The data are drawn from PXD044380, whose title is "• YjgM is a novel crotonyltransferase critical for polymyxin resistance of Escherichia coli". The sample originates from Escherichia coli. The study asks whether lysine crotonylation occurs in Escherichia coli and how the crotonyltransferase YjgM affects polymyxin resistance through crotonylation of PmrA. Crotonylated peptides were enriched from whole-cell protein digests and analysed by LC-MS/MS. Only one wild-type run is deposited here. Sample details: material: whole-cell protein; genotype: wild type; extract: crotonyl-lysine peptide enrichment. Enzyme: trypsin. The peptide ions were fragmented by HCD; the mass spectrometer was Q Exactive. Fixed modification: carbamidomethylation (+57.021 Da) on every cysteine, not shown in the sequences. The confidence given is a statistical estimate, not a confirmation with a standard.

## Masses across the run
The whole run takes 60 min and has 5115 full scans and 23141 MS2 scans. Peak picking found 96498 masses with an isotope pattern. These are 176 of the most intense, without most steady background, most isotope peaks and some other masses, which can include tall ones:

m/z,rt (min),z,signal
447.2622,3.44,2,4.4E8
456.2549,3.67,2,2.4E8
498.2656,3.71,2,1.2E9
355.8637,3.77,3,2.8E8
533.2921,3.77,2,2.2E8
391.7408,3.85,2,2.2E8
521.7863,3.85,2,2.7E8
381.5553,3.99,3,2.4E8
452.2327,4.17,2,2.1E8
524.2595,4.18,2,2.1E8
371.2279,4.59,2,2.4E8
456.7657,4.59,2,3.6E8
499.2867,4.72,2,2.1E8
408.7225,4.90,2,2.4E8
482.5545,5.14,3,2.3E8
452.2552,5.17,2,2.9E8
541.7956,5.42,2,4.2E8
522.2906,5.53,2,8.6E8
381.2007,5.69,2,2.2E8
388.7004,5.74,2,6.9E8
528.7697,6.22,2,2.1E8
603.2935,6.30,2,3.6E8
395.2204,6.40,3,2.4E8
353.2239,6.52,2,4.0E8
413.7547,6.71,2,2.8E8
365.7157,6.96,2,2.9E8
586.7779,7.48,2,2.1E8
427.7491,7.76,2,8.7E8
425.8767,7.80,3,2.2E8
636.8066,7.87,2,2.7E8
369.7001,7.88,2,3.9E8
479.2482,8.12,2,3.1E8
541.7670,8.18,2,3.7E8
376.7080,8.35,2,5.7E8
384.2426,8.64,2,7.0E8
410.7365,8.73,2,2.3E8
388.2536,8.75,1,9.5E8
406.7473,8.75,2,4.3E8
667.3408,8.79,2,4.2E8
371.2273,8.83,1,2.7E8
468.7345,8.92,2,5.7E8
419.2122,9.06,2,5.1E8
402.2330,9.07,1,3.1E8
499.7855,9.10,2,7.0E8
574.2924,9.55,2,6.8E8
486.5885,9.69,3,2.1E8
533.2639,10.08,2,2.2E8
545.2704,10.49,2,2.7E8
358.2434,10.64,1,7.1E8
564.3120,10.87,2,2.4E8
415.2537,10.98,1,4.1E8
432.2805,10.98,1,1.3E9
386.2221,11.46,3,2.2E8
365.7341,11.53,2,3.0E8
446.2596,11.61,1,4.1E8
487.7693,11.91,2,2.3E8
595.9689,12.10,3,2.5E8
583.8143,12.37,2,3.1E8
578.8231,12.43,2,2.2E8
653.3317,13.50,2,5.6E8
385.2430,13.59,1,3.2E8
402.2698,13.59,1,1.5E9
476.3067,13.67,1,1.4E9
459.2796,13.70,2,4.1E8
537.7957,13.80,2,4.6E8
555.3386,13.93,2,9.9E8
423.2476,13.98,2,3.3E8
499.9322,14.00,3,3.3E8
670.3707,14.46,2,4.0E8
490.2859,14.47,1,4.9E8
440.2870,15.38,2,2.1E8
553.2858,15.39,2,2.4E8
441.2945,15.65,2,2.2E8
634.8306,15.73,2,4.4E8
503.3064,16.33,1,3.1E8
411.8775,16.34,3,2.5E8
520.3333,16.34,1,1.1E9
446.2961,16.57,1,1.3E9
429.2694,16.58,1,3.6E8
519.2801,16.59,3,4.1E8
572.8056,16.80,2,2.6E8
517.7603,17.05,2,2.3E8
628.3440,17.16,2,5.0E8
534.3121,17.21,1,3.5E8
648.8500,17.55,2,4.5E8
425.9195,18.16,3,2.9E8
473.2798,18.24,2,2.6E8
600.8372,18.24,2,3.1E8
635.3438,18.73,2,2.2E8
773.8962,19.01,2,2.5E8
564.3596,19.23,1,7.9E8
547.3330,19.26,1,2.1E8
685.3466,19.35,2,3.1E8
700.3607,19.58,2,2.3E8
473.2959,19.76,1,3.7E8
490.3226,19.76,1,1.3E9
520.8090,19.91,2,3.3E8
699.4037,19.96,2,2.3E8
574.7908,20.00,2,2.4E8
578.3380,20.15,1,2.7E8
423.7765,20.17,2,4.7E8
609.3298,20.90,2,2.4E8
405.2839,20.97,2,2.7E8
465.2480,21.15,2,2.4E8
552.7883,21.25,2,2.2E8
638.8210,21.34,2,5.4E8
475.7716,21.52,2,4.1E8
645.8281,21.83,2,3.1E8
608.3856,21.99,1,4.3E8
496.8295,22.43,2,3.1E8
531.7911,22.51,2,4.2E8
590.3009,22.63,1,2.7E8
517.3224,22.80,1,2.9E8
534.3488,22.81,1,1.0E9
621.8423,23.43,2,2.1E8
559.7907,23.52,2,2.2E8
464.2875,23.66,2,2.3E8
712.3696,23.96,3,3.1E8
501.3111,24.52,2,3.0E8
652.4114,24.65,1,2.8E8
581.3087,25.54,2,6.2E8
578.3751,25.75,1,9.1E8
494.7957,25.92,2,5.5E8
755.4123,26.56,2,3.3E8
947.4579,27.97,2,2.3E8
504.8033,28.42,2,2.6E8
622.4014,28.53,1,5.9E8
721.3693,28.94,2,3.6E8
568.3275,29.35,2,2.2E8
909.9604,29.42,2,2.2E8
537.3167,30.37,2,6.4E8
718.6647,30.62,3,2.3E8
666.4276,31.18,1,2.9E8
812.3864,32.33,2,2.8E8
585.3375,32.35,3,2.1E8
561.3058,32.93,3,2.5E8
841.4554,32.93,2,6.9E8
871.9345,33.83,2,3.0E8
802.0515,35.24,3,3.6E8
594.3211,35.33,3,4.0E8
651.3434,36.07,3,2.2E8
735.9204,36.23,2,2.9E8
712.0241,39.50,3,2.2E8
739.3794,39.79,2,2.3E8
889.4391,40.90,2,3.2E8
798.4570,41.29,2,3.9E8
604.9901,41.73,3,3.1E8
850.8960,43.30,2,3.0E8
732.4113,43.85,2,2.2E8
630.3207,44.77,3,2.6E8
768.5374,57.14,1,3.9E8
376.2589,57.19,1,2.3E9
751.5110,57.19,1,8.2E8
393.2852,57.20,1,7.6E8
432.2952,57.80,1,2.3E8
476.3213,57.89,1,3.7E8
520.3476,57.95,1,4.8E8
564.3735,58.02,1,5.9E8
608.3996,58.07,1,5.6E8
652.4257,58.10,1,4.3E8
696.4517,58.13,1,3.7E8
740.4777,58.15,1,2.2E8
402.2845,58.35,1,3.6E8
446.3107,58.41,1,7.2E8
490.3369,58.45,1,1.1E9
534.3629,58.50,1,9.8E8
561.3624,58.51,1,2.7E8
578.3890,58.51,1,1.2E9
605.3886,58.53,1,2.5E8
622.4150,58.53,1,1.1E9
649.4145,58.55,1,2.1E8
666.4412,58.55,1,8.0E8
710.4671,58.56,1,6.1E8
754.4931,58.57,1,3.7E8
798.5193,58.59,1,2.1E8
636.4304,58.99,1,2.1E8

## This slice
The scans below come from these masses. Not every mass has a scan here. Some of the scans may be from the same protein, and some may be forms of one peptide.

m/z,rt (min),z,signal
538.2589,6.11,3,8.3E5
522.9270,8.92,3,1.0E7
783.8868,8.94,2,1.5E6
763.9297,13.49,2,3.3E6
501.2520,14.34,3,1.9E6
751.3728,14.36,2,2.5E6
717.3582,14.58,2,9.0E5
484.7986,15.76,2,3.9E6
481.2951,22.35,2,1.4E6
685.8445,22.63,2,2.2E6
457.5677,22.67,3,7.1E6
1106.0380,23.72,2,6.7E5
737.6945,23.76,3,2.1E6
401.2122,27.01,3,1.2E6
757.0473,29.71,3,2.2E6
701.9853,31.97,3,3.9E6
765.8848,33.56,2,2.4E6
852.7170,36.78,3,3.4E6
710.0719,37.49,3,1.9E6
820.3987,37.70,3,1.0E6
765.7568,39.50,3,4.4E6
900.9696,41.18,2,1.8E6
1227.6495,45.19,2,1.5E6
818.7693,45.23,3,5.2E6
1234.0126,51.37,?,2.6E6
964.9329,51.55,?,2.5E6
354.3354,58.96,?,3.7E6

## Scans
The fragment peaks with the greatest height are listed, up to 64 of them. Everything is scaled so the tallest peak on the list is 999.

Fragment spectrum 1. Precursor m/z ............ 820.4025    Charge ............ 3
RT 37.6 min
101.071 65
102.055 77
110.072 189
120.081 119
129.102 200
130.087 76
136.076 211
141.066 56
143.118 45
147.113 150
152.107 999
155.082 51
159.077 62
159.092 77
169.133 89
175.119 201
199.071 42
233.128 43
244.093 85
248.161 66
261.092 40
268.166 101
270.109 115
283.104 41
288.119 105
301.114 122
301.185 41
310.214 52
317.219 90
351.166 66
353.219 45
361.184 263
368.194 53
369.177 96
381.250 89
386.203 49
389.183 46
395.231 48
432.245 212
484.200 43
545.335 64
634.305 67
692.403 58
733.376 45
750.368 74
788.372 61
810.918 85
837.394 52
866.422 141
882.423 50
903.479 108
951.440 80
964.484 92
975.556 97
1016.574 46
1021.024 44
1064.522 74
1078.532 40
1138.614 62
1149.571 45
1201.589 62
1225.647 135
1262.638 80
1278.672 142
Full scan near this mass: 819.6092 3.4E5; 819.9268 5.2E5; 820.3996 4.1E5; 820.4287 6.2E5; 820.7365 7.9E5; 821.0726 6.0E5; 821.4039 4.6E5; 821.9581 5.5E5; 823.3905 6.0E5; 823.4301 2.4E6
Best candidate: ASEMLK[Crotonyl]GVSTWHLNSPEEFTK (prob. 99%)
From: Hydrogenase-2 large chain (hybC, P0ACE1)
Peaks accounted for: 102.055 is immonium E, 110.072 is immonium H, 120.081 is immonium F, 129.102 is y1-H2O, 130.087 is y1-NH3, 141.066 is b2-H2O, 147.113 is y1, 159.077 is b2, 159.092 is immonium W, 248.161 is y2, 270.109 is b3-H2O, 288.119 is b3, 353.219 is int. K[Crotonyl]GV, 395.231 is y3, 750.368 is y6, 788.372 is y13^2, 837.394 is y7, 866.422 is y15^2, 951.440 is y8, 964.484 is y16^2, 1021.024 is y17^2, 1064.522 is y9, 1201.589 is y10

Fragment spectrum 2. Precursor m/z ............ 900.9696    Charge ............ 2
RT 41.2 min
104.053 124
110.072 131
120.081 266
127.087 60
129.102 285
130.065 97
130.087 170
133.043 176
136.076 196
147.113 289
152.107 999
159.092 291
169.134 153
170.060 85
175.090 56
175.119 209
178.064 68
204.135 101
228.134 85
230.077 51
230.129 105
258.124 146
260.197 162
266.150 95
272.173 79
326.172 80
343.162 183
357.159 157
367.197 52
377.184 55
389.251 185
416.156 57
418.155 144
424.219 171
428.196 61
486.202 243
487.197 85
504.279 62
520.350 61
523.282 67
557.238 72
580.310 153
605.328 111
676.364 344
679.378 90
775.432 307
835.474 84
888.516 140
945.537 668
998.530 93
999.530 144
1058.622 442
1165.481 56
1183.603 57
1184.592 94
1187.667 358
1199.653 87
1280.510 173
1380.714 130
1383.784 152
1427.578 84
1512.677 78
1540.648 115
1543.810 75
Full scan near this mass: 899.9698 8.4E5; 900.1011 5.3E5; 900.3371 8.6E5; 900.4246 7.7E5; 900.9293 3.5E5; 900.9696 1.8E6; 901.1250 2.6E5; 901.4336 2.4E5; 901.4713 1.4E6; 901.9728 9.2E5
Best candidate: WACK[Crotonyl]ELGLVATDTLR (prob. 99%)
From: 4-hydroxy-tetrahydrodipicolinate synthase (dapA, P63944)
Peaks accounted for: 133.043 is immonium C(cam), 159.092 is immonium W, 175.119 is y1, 230.129 is a2, 258.124 is b2, 389.251 is y3, 418.155 is b3, 428.196 is int. ACK[Crotonyl], 486.202 is int. CK[Crotonyl]E, 504.279 is y4, 557.238 is int. ACK[Crotonyl]E, 605.328 is y5, 676.364 is y6, 775.432 is y7, 888.516 is y8, 945.537 is y9, 1058.622 is y10, 1187.667 is y11, 1383.784 is y12, 1543.810 is y13

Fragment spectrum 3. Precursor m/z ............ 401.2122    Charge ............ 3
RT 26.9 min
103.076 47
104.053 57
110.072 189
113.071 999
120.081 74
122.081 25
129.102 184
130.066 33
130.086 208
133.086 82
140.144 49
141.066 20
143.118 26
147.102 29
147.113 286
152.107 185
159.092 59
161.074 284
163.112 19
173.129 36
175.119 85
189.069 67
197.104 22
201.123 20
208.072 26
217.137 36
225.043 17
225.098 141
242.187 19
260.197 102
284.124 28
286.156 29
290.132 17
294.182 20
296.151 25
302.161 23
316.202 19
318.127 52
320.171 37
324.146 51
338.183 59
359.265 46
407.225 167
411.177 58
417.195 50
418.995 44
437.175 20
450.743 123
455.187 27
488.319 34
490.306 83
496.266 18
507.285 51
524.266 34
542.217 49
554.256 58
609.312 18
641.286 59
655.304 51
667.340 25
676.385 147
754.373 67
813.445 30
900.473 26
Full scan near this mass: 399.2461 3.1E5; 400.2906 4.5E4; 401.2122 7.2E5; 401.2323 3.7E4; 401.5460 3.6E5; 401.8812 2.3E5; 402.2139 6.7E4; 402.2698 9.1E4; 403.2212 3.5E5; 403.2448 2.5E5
Best candidate: GMLSHWMVIK (prob. 99%)
From: Hydrogenase-2 large chain (hybC, P0ACE1)
Peaks accounted for: 104.053 is immonium M, 110.072 is immonium H, 129.102 is y1-H2O, 130.086 is y1-NH3, 147.113 is y1, 159.092 is immonium W, 161.074 is a2, 189.069 is b2, 242.187 is y2-H2O, 260.197 is y2, 320.171 is int. LSH-H2O, 338.183 is int. LSH, 359.265 is y3, 407.225 is y6^2, 411.177 is int. SHW, 417.195 is int. WMV, 450.743 is y7^2, 455.187 is int. HWM, 490.306 is y4, 507.285 is y8^2, 524.266 is int. LSHW, 542.217 is int. SHWM, 554.256 is int. HWMV, 676.385 is y5, 813.445 is y6, 900.473 is y7

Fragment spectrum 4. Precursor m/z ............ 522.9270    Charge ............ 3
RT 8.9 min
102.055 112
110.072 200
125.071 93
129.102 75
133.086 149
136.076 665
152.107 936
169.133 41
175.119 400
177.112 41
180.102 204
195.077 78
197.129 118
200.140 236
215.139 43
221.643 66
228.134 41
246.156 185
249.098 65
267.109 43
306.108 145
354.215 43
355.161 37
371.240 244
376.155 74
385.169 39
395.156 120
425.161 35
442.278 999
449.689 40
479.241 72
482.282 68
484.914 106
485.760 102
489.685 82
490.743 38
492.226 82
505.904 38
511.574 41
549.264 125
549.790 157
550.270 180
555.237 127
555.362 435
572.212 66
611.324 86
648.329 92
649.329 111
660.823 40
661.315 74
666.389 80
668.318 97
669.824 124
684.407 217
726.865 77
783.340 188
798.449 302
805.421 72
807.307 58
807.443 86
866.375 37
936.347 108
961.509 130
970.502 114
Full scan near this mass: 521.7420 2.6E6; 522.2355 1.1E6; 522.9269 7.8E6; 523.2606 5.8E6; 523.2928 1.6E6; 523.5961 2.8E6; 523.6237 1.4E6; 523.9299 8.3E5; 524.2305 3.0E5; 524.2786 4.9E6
Best candidate: NPQEHYNELAK[Crotonyl]R (prob. 99%)
From: Phosphoglucomutase (pgm, P36938)
Peaks accounted for: 102.055 is immonium E, 110.072 is immonium H, 136.076 is immonium Y, 175.119 is y1, 195.077 is b2-NH3, 221.643 is y3^2, 249.098 is int. EH-H2O, 267.109 is int. EH, 354.215 is y2-NH3, 355.161 is int. PQE, 371.240 is y2, 385.169 is b6^2, 442.278 is y3, 484.914 is y11^3, 549.790 is y8^2, 555.362 is y4, 666.389 is y5-H2O, 669.824 is y10-NH3^2, 684.407 is y5, 726.865 is y11^2, 798.449 is y6, 961.509 is y7

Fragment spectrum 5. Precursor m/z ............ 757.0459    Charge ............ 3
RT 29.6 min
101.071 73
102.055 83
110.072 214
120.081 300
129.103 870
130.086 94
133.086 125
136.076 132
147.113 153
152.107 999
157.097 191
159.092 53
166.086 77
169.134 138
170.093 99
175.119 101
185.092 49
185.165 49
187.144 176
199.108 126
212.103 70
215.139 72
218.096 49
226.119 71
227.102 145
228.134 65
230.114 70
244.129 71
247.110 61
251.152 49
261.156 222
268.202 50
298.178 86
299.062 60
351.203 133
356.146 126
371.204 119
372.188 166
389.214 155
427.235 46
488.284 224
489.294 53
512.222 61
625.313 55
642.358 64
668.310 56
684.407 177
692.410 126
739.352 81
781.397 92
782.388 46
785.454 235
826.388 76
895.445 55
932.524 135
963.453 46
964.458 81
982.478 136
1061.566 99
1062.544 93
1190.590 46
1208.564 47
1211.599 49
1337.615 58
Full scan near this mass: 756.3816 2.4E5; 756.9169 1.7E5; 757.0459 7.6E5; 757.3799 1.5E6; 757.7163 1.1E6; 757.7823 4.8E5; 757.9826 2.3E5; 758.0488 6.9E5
Best candidate: GVSTWHLNSPEEFTK[Crotonyl]VQNK (prob. 99%)
From: Hydrogenase-2 large chain (hybC, P0ACE1)
Peaks accounted for: 101.071 is immonium Q, 102.055 is immonium E, 110.072 is immonium H, 120.081 is immonium F, 129.103 is a2, 130.086 is y1-NH3, 147.113 is y1, 157.097 is b2, 159.092 is immonium W, 185.092 is int. SP, 199.108 is int. PE-CO, 226.119 is b3-H2O, 227.102 is int. PE, 228.134 is int. LN, 244.129 is b3, 251.152 is int. HL, 261.156 is y2, 298.178 is int. TK[Crotonyl], 356.146 is int. PEE, 371.204 is y3-H2O, 372.188 is y3-NH3, 389.214 is y3, 488.284 is y4, 668.310 is b6, 684.407 is y5, 781.397 is b7, 785.454 is y6, 895.445 is b8, 932.524 is y7, 964.458 is b9-H2O, 982.478 is b9, 1061.566 is y8, 1208.564 is b11, 1337.615 is b12

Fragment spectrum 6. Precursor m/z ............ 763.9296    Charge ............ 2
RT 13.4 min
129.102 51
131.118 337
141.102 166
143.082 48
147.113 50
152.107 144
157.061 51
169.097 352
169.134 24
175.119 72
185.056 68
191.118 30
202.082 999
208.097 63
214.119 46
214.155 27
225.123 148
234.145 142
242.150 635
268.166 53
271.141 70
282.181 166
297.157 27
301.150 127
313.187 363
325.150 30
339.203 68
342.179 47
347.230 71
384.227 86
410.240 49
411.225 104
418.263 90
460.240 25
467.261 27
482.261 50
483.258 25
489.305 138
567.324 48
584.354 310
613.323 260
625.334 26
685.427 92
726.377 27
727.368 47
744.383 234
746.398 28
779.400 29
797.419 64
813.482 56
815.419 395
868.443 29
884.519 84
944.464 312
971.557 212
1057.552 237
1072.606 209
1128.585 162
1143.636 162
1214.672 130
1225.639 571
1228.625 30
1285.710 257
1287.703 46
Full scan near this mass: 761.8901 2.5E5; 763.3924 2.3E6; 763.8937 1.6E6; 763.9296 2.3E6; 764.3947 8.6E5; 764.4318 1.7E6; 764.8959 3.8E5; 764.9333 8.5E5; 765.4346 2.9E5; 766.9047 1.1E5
Best candidate: LQAAATSAQK[Crotonyl]AALSK (prob. 99%)
From: Phosphoglucomutase (pgm, P36938)
Peaks accounted for: 129.102 is y1-H2O, 147.113 is y1, 214.119 is int. AAA, 214.155 is a2, 225.123 is b2-NH3, 234.145 is y2, 242.150 is b2, 271.141 is int. QAA, 313.187 is b3, 339.203 is int. K[Crotonyl]AA, 342.179 is int. QAAA, 347.230 is y3, 384.227 is b4, 418.263 is y4, 467.261 is int. AQK[Crotonyl]A, 483.258 is int. SAQK[Crotonyl], 489.305 is y5, 625.334 is b7-H2O, 685.427 is y6, 813.482 is y7, 884.519 is y8, 971.557 is y9, 1072.606 is y10, 1143.636 is y11, 1214.672 is y12, 1285.710 is y13

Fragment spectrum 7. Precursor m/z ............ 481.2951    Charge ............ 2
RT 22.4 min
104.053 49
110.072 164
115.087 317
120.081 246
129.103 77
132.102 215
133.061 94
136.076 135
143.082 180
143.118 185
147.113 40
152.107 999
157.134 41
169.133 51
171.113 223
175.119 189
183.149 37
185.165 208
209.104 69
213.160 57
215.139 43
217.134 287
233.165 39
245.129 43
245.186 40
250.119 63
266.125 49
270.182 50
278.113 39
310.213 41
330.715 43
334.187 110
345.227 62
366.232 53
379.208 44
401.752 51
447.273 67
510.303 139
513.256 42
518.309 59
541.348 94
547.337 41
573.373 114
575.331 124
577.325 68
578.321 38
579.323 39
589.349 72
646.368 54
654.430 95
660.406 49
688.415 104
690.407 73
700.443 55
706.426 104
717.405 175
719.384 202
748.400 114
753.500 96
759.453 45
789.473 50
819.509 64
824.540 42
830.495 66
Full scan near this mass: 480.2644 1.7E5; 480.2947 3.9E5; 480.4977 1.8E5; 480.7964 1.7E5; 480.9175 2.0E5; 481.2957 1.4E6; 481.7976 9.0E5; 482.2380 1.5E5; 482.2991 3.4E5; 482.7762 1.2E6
Best candidate: AALK[Crotonyl]HAGLL (prob. 99%)
From: 4-hydroxy-tetrahydrodipicolinate synthase (dapA, P63944)
Peaks accounted for: 110.072 is immonium H, 115.087 is a2, 132.102 is y1, 143.082 is b2, 245.186 is y2, 266.125 is int. HAG, 379.208 is int. HAGL, 447.273 is int. LK[Crotonyl]H, 510.303 is y5, 518.309 is int. ALK[Crotonyl]H, 589.349 is b5, 706.426 is y6, 717.405 is b7, 819.509 is y7, 830.495 is b8

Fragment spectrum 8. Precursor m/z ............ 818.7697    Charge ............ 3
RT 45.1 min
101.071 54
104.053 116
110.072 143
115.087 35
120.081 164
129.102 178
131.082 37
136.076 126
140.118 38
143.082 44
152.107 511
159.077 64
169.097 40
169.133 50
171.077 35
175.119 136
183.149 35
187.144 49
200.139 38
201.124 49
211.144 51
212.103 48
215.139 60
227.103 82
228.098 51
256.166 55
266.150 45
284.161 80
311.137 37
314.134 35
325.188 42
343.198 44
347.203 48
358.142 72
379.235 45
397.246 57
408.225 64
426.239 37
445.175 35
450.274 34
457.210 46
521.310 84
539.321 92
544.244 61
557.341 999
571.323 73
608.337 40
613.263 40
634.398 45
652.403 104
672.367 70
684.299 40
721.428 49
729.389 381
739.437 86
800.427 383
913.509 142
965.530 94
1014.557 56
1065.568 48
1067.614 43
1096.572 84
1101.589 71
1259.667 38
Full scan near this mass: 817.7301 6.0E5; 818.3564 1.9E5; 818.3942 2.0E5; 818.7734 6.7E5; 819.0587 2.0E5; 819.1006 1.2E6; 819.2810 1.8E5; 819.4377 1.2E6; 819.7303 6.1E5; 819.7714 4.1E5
Best candidate: AALSK[Crotonyl]LSPEMVSASTLAGDPITAR (prob. 99%)
From: Phosphoglucomutase (pgm, P36938)
Peaks accounted for: 104.053 is immonium M, 115.087 is a2, 131.082 is int. SA-CO, 143.082 is b2, 159.077 is int. SA, 175.119 is y1, 183.149 is int. PI-CO, 187.144 is int. TL-CO, 201.124 is int. LS, 211.144 is int. PI, 215.139 is int. TL, 227.103 is int. PE, 256.166 is b3, 266.150 is int. SK[Crotonyl]-H2O, 284.161 is int. SK[Crotonyl], 314.134 is int. SPE, 325.188 is b4-H2O, 343.198 is b4, 347.203 is y3, 358.142 is int. PEM, 379.235 is int. LSK[Crotonyl]-H2O, 397.246 is int. LSK[Crotonyl], 445.175 is int. SPEM, 457.210 is int. PEMV, 521.310 is b5-H2O, 539.321 is b5, 544.244 is int. PEMVS, 557.341 is y5, 634.398 is b6-H2O, 652.403 is b6, 672.367 is y6, 721.428 is b7-H2O, 729.389 is y7, 739.437 is b7, 800.427 is y8, 913.509 is y9, 965.530 is b9, 1014.557 is y10, 1096.572 is b10, 1101.589 is y11, 1259.667 is y13

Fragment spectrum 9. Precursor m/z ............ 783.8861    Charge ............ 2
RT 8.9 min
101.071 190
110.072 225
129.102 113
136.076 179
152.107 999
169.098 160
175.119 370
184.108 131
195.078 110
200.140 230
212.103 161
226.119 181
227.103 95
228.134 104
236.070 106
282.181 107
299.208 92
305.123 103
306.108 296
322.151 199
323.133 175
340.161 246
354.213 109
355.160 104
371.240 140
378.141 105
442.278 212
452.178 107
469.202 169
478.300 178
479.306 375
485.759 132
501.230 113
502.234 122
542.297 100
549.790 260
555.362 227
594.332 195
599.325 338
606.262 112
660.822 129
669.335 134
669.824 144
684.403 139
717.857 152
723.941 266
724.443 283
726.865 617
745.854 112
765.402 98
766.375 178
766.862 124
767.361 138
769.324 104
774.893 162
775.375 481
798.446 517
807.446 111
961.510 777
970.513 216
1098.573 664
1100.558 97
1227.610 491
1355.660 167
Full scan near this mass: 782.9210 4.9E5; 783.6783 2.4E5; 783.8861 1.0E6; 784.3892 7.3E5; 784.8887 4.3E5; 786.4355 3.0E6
The same neutral mass as scan 4, at another charge and at about the same time. The peaks in common include scan 4's y2, y3, y4, y5, y6, y7, y8^2 and y11^2.
Best candidate: NPQEHYNELAK[Crotonyl]R (prob. 99%)
From: Phosphoglucomutase (pgm, P36938)
Peaks accounted for: 101.071 is immonium Q, 110.072 is immonium H, 136.076 is immonium Y, 175.119 is y1, 184.108 is a2, 195.078 is b2-NH3, 212.103 is b2, 226.119 is int. PQ, 322.151 is b3-H2O, 323.133 is b3-NH3, 340.161 is b3, 354.213 is y2-NH3, 355.160 is int. PQE, 371.240 is y2, 442.278 is y3, 452.178 is b4-NH3, 469.202 is b4, 549.790 is y8^2, 555.362 is y4, 606.262 is b5, 669.335 is y10-H2O^2, 669.824 is y10-NH3^2, 684.403 is y5, 717.857 is y11-H2O^2, 726.865 is y11^2, 769.324 is b6, 775.375 is parent-NH3^2, 798.446 is y6, 961.510 is y7, 1098.573 is y8, 1227.610 is y9, 1355.660 is y10

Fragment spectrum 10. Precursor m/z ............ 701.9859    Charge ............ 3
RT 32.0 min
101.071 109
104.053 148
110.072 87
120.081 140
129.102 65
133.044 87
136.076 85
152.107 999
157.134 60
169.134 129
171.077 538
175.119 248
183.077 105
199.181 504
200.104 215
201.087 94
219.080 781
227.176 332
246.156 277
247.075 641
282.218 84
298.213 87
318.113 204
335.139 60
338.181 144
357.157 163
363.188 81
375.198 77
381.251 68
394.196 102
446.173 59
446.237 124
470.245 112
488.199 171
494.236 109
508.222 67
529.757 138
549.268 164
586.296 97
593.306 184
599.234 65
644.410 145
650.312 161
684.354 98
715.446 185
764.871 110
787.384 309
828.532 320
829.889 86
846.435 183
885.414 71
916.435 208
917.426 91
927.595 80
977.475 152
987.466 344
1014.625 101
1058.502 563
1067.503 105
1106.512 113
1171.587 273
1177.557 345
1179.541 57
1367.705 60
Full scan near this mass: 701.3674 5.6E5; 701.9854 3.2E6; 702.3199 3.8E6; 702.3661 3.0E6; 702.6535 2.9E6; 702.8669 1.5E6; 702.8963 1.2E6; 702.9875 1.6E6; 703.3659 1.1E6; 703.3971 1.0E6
Best candidate: DMAQMCK[Crotonyl]LAAEGHFAEAR (prob. 99%)
From: 4-hydroxy-tetrahydrodipicolinate synthase (dapA, P63944)
Peaks accounted for: 101.071 is immonium Q, 104.053 is immonium M, 110.072 is immonium H, 120.081 is immonium F, 133.044 is immonium C(cam), 175.119 is y1, 183.077 is int. AE-H2O, 200.104 is int. AQ, 201.087 is int. AE, 219.080 is a2, 246.156 is y2, 247.075 is b2, 318.113 is b3, 357.157 is int. CK[Crotonyl], 375.198 is y3, 381.251 is int. K[Crotonyl]LA, 394.196 is y7^2, 446.173 is b4, 446.237 is y4, 470.245 is int. CK[Crotonyl]L, 488.199 is int. MCK[Crotonyl], 494.236 is y9^2, 529.757 is y10^2, 586.296 is y11^2, 593.306 is y5, 684.354 is y12^2, 787.384 is y7, 829.889 is y14^2, 885.414 is y15-NH3^2, 916.435 is y8, 987.466 is y9, 1058.502 is y10, 1171.587 is y11, 1367.705 is y12

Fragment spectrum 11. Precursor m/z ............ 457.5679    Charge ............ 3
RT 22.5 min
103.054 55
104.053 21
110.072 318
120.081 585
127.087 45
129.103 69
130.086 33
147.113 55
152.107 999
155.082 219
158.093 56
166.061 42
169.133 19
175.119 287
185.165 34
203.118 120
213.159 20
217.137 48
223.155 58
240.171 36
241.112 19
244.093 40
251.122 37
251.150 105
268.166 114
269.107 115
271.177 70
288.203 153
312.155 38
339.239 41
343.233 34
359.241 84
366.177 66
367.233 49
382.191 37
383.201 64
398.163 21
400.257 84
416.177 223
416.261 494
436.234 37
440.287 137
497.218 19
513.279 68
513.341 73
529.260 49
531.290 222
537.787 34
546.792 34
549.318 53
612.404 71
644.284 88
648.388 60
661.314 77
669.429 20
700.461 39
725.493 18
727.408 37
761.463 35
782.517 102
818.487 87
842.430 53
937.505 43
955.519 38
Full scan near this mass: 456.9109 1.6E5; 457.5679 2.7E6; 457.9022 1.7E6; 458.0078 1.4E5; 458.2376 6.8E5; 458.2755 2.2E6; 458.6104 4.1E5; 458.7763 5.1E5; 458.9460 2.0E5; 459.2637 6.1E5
Best candidate: FMHLDK[Crotonyl]DGAIR (prob. 99%)
From: Phosphoglucomutase (pgm, P36938)
Peaks accounted for: 104.053 is immonium M, 110.072 is immonium H, 120.081 is immonium F, 158.093 is y1-NH3, 175.119 is y1, 223.155 is int. HL-CO, 241.112 is int. MH-CO, 244.093 is int. DGA, 251.122 is a2, 251.150 is int. HL, 269.107 is int. MH, 271.177 is y2-NH3, 288.203 is y2, 312.155 is int. DK[Crotonyl], 359.241 is y3, 366.177 is int. HLD, 382.191 is int. MHL, 398.163 is b3-H2O, 416.177 is b3, 416.261 is y4, 497.218 is int. MHLD, 513.279 is y5-H2O, 529.260 is b4, 531.290 is y5, 537.787 is y9-H2O^2, 546.792 is y9^2, 644.284 is b5, 727.408 is y6, 842.430 is y7, 937.505 is y8-H2O, 955.519 is y8

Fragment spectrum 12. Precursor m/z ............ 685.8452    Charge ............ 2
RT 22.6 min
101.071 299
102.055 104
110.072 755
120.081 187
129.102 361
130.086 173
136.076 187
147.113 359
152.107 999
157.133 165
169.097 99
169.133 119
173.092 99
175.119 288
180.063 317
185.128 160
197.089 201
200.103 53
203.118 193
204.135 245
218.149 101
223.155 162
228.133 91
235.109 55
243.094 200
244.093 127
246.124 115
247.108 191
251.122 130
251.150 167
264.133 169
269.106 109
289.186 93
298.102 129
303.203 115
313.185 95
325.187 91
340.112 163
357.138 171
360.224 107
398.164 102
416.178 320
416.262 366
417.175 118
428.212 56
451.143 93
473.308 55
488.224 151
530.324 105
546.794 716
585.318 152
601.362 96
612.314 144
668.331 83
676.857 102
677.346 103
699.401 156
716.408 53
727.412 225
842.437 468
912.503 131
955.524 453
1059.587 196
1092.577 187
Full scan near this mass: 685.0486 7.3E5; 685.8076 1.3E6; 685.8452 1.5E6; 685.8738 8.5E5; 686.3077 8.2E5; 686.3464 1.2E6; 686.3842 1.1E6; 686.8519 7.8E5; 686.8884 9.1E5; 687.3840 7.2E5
The same neutral mass as scan 11, at another charge and at about the same time. The peaks in common include scan 11's b3, y1, y4, y6, y7, y8 and y9^2.
Best candidate: FMHLDK[Crotonyl]DGAIR (prob. 99%)
From: Phosphoglucomutase (pgm, P36938)
Peaks accounted for: 110.072 is immonium H, 120.081 is immonium F, 175.119 is y1, 244.093 is int. DGA, 251.122 is a2, 398.164 is b3-H2O, 416.178 is b3, 416.262 is y4, 546.794 is y9^2, 612.314 is y10^2, 727.412 is y6, 842.437 is y7, 955.524 is y8, 1092.577 is y9

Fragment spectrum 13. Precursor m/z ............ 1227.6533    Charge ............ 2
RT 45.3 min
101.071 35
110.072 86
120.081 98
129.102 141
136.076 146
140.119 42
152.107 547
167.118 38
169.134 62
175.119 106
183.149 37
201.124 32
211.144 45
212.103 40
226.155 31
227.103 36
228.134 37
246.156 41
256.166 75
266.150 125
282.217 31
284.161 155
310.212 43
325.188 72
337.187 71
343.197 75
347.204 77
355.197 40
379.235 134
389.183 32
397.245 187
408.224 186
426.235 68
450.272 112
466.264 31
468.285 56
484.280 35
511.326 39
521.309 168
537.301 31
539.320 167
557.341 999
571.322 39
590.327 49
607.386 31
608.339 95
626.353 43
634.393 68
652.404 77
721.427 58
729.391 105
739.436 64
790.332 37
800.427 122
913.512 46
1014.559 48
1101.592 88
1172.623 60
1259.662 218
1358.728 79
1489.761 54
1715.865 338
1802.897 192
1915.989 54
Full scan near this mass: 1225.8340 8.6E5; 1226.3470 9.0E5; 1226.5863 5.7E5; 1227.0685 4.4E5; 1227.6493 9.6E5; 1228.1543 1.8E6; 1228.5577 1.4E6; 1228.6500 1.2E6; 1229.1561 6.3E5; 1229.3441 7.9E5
Same neutral mass as scan 8, in a different charge state and at about the same time. Recurring here: scan 8's y3, y5, y7, y8, y9, y10, y11 and y13.
Best candidate: AALSK[Crotonyl]LSPEMVSASTLAGDPITAR (prob. 99%)
From: Phosphoglucomutase (pgm, P36938)
Peaks accounted for: 175.119 is y1, 183.149 is int. PI-CO, 201.124 is int. LS, 211.144 is int. PI, 227.103 is int. PE, 246.156 is y2, 256.166 is b3, 266.150 is int. SK[Crotonyl]-H2O, 282.217 is int. K[Crotonyl]L-CO, 284.161 is int. SK[Crotonyl], 310.212 is int. K[Crotonyl]L, 325.188 is b4-H2O, 343.197 is b4, 347.204 is y3, 379.235 is int. LSK[Crotonyl]-H2O, 389.183 is int. MVSA, 397.245 is int. LSK[Crotonyl], 468.285 is int. ALSK[Crotonyl], 484.280 is int. SK[Crotonyl]LS, 511.326 is a5, 521.309 is b5-H2O, 539.320 is b5, 557.341 is y5, 634.393 is b6-H2O, 652.404 is b6, 721.427 is b7-H2O, 729.391 is y7, 739.436 is b7, 800.427 is y8, 913.512 is y9, 1014.559 is y10, 1101.592 is y11, 1172.623 is y12, 1259.662 is y13, 1358.728 is y14, 1489.761 is y15, 1715.865 is y17, 1802.897 is y18, 1915.989 is y19

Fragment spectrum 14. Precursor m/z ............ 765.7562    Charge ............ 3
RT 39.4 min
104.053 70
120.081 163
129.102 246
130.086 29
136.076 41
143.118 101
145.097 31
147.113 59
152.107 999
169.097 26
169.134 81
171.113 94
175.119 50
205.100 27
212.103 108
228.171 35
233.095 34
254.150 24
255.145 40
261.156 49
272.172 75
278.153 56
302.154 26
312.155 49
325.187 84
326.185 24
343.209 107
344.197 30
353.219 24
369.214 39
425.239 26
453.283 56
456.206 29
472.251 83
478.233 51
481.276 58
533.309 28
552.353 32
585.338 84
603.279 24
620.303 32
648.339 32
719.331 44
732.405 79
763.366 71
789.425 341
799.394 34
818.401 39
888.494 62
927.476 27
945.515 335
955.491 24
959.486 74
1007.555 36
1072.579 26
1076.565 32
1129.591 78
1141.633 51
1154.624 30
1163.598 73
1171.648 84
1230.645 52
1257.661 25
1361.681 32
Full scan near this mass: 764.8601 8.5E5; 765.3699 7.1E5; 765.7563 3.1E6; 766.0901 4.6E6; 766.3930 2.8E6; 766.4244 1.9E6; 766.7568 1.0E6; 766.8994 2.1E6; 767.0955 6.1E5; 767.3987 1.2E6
Best candidate: VKPNIPATGEFK[Crotonyl]GVGFLEAPR (prob. 90%)
From: Hydrogenase-2 large chain (hybC, P0ACE1)
Peaks accounted for: 120.081 is immonium F, 175.119 is y1, 228.171 is b2, 255.145 is y2-NH3, 272.172 is y2, 325.187 is int. PNI, 326.185 is y3-NH3, 343.209 is y3, 353.219 is int. K[Crotonyl]GV, 453.283 is int. KPNI, 456.206 is int. PATGE, 472.251 is y4, 552.353 is b5, 585.338 is y5, 603.279 is int. PATGEF, 732.405 is y6, 789.425 is y7, 888.494 is y8, 945.515 is y9, 1007.555 is b10, 1141.633 is y10, 1154.624 is b11

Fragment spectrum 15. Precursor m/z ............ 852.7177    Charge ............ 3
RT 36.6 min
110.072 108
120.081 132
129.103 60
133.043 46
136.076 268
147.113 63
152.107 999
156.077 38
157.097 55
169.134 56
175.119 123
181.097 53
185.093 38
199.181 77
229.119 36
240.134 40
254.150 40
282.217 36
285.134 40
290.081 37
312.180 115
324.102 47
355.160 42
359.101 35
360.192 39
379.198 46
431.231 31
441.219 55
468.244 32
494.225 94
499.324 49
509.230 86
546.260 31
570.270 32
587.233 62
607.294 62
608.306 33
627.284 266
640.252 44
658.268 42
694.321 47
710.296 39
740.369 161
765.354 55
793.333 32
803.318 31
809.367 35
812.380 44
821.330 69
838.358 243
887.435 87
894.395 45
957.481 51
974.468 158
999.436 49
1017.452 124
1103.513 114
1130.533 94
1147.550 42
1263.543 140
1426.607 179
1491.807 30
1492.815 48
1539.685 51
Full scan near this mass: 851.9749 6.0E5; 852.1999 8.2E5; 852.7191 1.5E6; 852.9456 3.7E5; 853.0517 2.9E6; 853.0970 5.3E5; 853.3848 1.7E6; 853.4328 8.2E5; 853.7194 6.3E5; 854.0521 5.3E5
Best candidate: PSGTEDAYK[Crotonyl]IYCESFLGEEHR (prob. 90%)
From: Phosphoglucomutase (pgm, P36938)
Peaks accounted for: 110.072 is immonium H, 120.081 is immonium F, 133.043 is immonium C(cam), 136.076 is immonium Y, 157.097 is a2, 175.119 is y1, 185.093 is b2, 290.081 is int. CE, 312.180 is y2, 324.102 is int. YC, 360.192 is int. YK[Crotonyl], 431.231 is int. AYK[Crotonyl], 441.219 is y3, 509.230 is b9^2, 546.260 is int. DAYK[Crotonyl], 587.233 is b6, 627.284 is y5, 640.252 is b7-H2O, 658.268 is b7, 740.369 is y6, 793.333 is a8, 803.318 is b8-H2O, 821.330 is b8, 887.435 is y7, 974.468 is y8, 999.436 is b9-H2O, 1017.452 is b9, 1103.513 is y9, 1130.533 is b10, 1263.543 is y10, 1426.607 is y11, 1539.685 is y12

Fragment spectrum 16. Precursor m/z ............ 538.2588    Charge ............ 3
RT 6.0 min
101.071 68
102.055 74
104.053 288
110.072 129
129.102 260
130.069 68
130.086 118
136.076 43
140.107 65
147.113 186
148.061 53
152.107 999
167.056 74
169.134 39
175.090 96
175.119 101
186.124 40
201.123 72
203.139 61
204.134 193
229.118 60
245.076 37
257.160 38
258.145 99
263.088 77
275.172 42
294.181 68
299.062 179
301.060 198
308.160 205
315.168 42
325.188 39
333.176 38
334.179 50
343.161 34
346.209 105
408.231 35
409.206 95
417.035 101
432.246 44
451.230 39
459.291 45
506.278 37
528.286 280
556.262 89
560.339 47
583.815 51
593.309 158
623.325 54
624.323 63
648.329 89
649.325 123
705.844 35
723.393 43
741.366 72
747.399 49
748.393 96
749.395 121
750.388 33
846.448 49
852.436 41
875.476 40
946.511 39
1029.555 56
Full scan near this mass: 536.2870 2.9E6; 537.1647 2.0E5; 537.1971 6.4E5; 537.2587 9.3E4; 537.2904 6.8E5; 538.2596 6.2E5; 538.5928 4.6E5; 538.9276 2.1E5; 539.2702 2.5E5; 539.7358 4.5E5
Best candidate: MADEHGTDK[Crotonyl]TIAQK (prob. 99%)
From: Glycerol-3-phosphate acyltransferase (plsB, P58130)
Peaks accounted for: 101.071 is immonium Q, 102.055 is immonium E, 104.053 is immonium M, 110.072 is immonium H, 129.102 is y1-H2O, 130.086 is y1-NH3, 147.113 is y1, 175.090 is a2, 257.160 is y2-H2O, 258.145 is y2-NH3, 275.172 is y2, 346.209 is y3, 459.291 is y4, 506.278 is y9-H2O^2, 560.339 is y5, 583.815 is y10^2, 648.329 is y11^2, 705.844 is y12^2, 741.366 is y13^2, 1029.555 is y9

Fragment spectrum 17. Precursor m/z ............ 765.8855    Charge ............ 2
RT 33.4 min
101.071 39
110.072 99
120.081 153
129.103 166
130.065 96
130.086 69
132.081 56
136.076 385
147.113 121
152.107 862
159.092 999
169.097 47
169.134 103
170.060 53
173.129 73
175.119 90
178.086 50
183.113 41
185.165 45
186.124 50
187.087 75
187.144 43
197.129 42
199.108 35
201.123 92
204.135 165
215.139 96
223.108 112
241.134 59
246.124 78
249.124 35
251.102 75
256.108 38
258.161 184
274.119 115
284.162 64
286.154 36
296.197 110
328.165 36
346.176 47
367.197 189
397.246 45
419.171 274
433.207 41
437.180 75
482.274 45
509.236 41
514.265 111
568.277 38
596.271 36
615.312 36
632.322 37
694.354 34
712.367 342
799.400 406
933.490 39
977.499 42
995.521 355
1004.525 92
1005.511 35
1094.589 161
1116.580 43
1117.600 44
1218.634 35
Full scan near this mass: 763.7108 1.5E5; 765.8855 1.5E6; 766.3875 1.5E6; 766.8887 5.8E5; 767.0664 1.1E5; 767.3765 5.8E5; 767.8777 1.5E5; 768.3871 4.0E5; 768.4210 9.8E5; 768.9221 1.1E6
Best candidate: YSWVK[Crotonyl]SPTFYGK (prob. 99%)
From: Hydrogenase-2 large chain (hybC, P0ACE1)
Peaks accounted for: 120.081 is immonium F, 129.103 is y1-H2O, 130.086 is y1-NH3, 136.076 is immonium Y, 147.113 is y1, 159.092 is immonium W, 186.124 is y2-H2O, 199.108 is int. PT, 204.135 is y2, 223.108 is a2, 246.124 is int. SW-CO, 249.124 is int. TF, 251.102 is b2, 256.108 is int. SW-H2O, 258.161 is int. WV-CO, 274.119 is int. SW, 284.162 is int. K[Crotonyl]S, 286.154 is int. WV, 296.197 is int. VK[Crotonyl], 328.165 is int. PTF-H2O, 346.176 is int. PTF, 367.197 is y3, 419.171 is b3-H2O, 433.207 is int. SPTF, 437.180 is b3, 482.274 is int. WVK[Crotonyl], 509.236 is int. PTFY, 514.265 is y4, 615.312 is y5, 632.322 is y10-NH3^2, 694.354 is y6-H2O, 712.367 is y6, 799.400 is y7, 995.521 is y8, 1094.589 is y9

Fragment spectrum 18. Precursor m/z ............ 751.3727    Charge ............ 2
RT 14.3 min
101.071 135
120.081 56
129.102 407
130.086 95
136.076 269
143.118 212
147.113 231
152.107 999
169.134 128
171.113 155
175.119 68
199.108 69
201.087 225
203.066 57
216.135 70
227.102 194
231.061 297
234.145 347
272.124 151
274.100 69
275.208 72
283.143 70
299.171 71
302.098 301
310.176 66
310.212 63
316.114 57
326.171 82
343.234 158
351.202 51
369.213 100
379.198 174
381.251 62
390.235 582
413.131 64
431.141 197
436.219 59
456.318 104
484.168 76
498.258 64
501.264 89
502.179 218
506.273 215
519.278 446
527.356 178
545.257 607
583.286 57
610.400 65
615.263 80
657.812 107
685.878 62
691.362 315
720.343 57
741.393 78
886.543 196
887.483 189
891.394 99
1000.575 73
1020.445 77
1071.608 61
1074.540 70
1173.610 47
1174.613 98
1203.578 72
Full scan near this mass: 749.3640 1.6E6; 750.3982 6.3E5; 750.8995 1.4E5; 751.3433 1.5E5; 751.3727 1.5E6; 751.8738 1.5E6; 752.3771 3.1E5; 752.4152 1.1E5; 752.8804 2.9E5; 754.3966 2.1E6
Best candidate: GIQESAK[Crotonyl]HSWYK (prob. 90%)
From: Hydrogenase-2 large chain (hybC, P0ACE1)
Peaks accounted for: 101.071 is immonium Q, 129.102 is y1-H2O, 130.086 is y1-NH3, 136.076 is immonium Y, 143.118 is a2, 147.113 is y1, 171.113 is b2, 299.171 is b3, 310.176 is y2, 583.286 is y4, 657.812 is y10-NH3^2, 720.343 is y5, 1074.540 is y8, 1203.578 is y9

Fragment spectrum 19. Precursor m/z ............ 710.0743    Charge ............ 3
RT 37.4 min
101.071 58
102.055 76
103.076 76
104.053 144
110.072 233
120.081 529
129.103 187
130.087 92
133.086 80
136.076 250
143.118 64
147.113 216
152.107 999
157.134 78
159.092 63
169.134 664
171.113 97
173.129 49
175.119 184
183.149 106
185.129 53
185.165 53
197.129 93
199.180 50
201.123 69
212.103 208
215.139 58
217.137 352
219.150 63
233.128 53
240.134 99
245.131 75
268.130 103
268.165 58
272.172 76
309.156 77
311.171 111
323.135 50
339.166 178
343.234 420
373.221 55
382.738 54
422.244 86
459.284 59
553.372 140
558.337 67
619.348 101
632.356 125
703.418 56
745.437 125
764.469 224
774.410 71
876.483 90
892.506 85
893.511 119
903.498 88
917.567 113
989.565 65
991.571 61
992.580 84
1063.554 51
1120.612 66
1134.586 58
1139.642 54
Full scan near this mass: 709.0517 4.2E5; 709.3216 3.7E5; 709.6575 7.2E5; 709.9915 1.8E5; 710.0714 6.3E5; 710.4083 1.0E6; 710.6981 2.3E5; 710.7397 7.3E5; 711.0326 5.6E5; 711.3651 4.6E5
Best candidate: LMPLHNK[Acetyl]LFVEPNPIPVK (prob. 85%); else none of these (prob. 15%)
From: 4-hydroxy-tetrahydrodipicolinate synthase (dapA, P63944)
Peaks accounted for: 102.055 is immonium E, 104.053 is immonium M, 110.072 is immonium H, 120.081 is immonium F, 129.103 is y1-H2O, 130.087 is y1-NH3, 143.118 is immonium K(ac), 147.113 is y1, 217.137 is a2, 245.131 is b2, 309.156 is int. PNP, 343.234 is y3, 382.738 is y7^2, 422.244 is int. PNPI, 553.372 is y5, 632.356 is int. PLHNK[Acetyl], 703.418 is y12-NH3^2, 745.437 is int. PLHNK[Acetyl]L, 764.469 is y7, 876.483 is b7, 893.511 is y8, 989.565 is b8, 992.580 is y9, 1139.642 is y10

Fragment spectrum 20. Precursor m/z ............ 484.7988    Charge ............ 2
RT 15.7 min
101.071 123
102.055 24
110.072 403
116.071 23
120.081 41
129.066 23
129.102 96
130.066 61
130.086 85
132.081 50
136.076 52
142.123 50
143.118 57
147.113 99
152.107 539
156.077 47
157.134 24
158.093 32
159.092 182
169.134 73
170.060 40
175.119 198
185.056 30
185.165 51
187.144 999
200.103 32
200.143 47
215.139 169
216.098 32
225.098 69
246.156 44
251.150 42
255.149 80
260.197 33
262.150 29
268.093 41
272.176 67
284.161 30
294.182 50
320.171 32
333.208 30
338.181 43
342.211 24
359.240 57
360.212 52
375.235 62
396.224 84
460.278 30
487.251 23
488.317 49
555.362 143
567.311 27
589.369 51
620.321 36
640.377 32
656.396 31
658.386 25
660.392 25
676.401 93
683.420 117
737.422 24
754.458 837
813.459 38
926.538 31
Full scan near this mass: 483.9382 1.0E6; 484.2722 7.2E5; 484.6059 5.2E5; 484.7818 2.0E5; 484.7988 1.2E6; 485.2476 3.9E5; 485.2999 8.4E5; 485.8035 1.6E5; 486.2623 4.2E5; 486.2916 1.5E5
Best candidate: TIAQK[Crotonyl]LAR (prob. 99%)
From: Glycerol-3-phosphate acyltransferase (plsB, P58130)
Peaks accounted for: 101.071 is immonium Q, 158.093 is y1-NH3, 175.119 is y1, 187.144 is a2, 200.103 is int. AQ, 215.139 is b2, 246.156 is y2, 342.211 is y5^2, 359.240 is y3, 396.224 is b4-H2O, 555.362 is y4, 683.420 is y5, 754.458 is y6
Probably co-isolated: WLHSLHSTLLSR (3+), giving 262.150 is y2, 375.235 is y3, 488.317 is y4, 589.369 is y5, 676.401 is y6, 813.459 is y7, 926.538 is y8

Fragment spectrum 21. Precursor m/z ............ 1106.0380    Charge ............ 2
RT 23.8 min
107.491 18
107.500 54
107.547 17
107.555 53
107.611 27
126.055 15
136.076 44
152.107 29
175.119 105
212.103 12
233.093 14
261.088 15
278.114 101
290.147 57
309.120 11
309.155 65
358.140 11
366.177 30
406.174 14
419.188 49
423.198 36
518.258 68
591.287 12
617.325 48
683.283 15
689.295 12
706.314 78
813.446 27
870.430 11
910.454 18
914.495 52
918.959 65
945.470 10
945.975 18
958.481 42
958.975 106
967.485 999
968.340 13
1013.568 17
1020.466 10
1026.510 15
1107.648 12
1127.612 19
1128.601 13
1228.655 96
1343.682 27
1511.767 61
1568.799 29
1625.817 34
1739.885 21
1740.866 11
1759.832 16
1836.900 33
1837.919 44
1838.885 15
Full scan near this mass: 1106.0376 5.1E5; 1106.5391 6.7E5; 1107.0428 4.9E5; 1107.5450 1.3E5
Best candidate: YNPPNGGPADTNVTK[Crotonyl]VVEDR (prob. 99%)
From: Phosphoglucomutase (pgm, P36938)
Peaks accounted for: 136.076 is immonium Y, 175.119 is y1, 212.103 is int. NP, 261.088 is b2-NH3, 278.114 is b2, 290.147 is y2, 309.155 is int. NPP, 358.140 is b3-NH3, 366.177 is int. PPNG, 419.188 is y3, 423.198 is int. NPPN, 518.258 is y4, 617.325 is y5, 683.283 is b7-NH3, 813.446 is y6, 870.430 is y16^2, 910.454 is y17-NH3^2, 914.495 is y7, 918.959 is y17^2, 958.481 is y18-H2O^2, 958.975 is y18-NH3^2, 967.485 is y18^2, 1013.568 is y8, 1127.612 is y9, 1228.655 is y10, 1343.682 is y11, 1511.767 is y13, 1568.799 is y14, 1625.817 is y15, 1836.900 is y17, 1837.919 is y17 iso1

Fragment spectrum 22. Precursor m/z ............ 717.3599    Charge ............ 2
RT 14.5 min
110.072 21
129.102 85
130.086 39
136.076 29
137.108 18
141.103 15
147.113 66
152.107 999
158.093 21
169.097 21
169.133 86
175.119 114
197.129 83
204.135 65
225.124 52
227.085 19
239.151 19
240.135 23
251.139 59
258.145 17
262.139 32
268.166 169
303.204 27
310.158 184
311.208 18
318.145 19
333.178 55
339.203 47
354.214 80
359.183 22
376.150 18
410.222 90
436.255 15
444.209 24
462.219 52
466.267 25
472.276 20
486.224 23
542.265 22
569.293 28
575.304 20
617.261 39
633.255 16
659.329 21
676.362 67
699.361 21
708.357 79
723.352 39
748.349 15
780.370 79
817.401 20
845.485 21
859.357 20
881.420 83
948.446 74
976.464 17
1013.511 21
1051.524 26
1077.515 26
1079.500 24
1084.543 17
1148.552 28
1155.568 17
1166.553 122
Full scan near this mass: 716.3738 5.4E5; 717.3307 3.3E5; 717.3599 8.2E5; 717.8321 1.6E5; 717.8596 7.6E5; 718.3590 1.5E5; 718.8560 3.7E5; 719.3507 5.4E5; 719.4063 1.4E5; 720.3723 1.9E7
Best candidate: AK[Crotonyl]N[Deamidated]GITGPCYVGK (prob. 90%)
From: Phosphoglucomutase (pgm, P36938)
Peaks accounted for: 129.102 is y1-H2O, 130.086 is y1-NH3, 136.076 is immonium Y, 147.113 is y1, 204.135 is y2, 251.139 is b2-NH3, 268.166 is b2, 303.204 is y3, 466.267 is y4, 708.357 is parent-H2O^2, 723.352 is y6, 780.370 is y7, 881.420 is y8, 1051.524 is y10, 1148.552 is y11-H2O, 1166.553 is y11

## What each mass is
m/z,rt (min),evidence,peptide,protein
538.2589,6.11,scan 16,MADEHGTDK[Crotonyl]TIAQK,plsB
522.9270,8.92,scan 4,NPQEHYNELAK[Crotonyl]R,pgm
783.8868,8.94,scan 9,NPQEHYNELAK[Crotonyl]R,pgm
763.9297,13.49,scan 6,LQAAATSAQK[Crotonyl]AALSK,pgm
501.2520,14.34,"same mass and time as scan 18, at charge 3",GIQESAK[Crotonyl]HSWYK,hybC
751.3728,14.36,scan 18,GIQESAK[Crotonyl]HSWYK,hybC
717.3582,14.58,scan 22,AK[Crotonyl]N[Deamidated]GITGPCYVGK,pgm
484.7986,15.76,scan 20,TIAQK[Crotonyl]LAR,plsB
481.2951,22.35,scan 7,AALK[Crotonyl]HAGLL,dapA
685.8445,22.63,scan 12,FMHLDK[Crotonyl]DGAIR,pgm
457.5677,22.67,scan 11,FMHLDK[Crotonyl]DGAIR,pgm
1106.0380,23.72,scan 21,YNPPNGGPADTNVTK[Crotonyl]VVEDR,pgm
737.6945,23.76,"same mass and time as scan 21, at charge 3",YNPPNGGPADTNVTK[Crotonyl]VVEDR,pgm
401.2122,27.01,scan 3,GMLSHWMVIK,hybC
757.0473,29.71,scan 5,GVSTWHLNSPEEFTK[Crotonyl]VQNK,hybC
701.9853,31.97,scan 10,DMAQMCK[Crotonyl]LAAEGHFAEAR,dapA
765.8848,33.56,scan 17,YSWVK[Crotonyl]SPTFYGK,hybC
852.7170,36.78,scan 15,PSGTEDAYK[Crotonyl]IYCESFLGEEHR,pgm
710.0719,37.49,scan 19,LMPLHNK[Acetyl]LFVEPNPIPVK,dapA
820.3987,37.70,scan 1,ASEMLK[Crotonyl]GVSTWHLNSPEEFTK,hybC
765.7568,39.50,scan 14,VKPNIPATGEFK[Crotonyl]GVGFLEAPR,hybC
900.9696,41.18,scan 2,WACK[Crotonyl]ELGLVATDTLR,dapA
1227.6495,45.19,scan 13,AALSK[Crotonyl]LSPEMVSASTLAGDPITAR,pgm
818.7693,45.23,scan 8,AALSK[Crotonyl]LSPEMVSASTLAGDPITAR,pgm
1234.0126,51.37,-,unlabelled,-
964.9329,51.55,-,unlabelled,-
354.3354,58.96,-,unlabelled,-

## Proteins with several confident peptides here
- Scans 1, 3, 5, 14, 17 and 18: 6 peptides of Hydrogenase-2 large chain (hybC, P0ACE1). These scans cover residues 130-154, 326-337, 362-373 and 459-489 of its 567 residues.
- Scans 2, 7, 10 and 19: 4 peptides of 4-hydroxy-tetrahydrodipicolinate synthase (dapA, P63944). These scans cover residues 213-230, 236-268 and 284-292 of its 292 residues.
- Scans 4, 6, 8, 9, 11, 12, 13, 15, 21 and 22: 7 peptides of Phosphoglucomutase (pgm, P36938). These scans cover residues 73-85, 157-176, 268-278, 428-439, 448-481 and 508-528 of its 546 residues.
- Scans 16 and 20: 2 peptides of Glycerol-3-phosphate acyltransferase (plsB, P58130). These scans cover residues 176-192 of its 807 residues.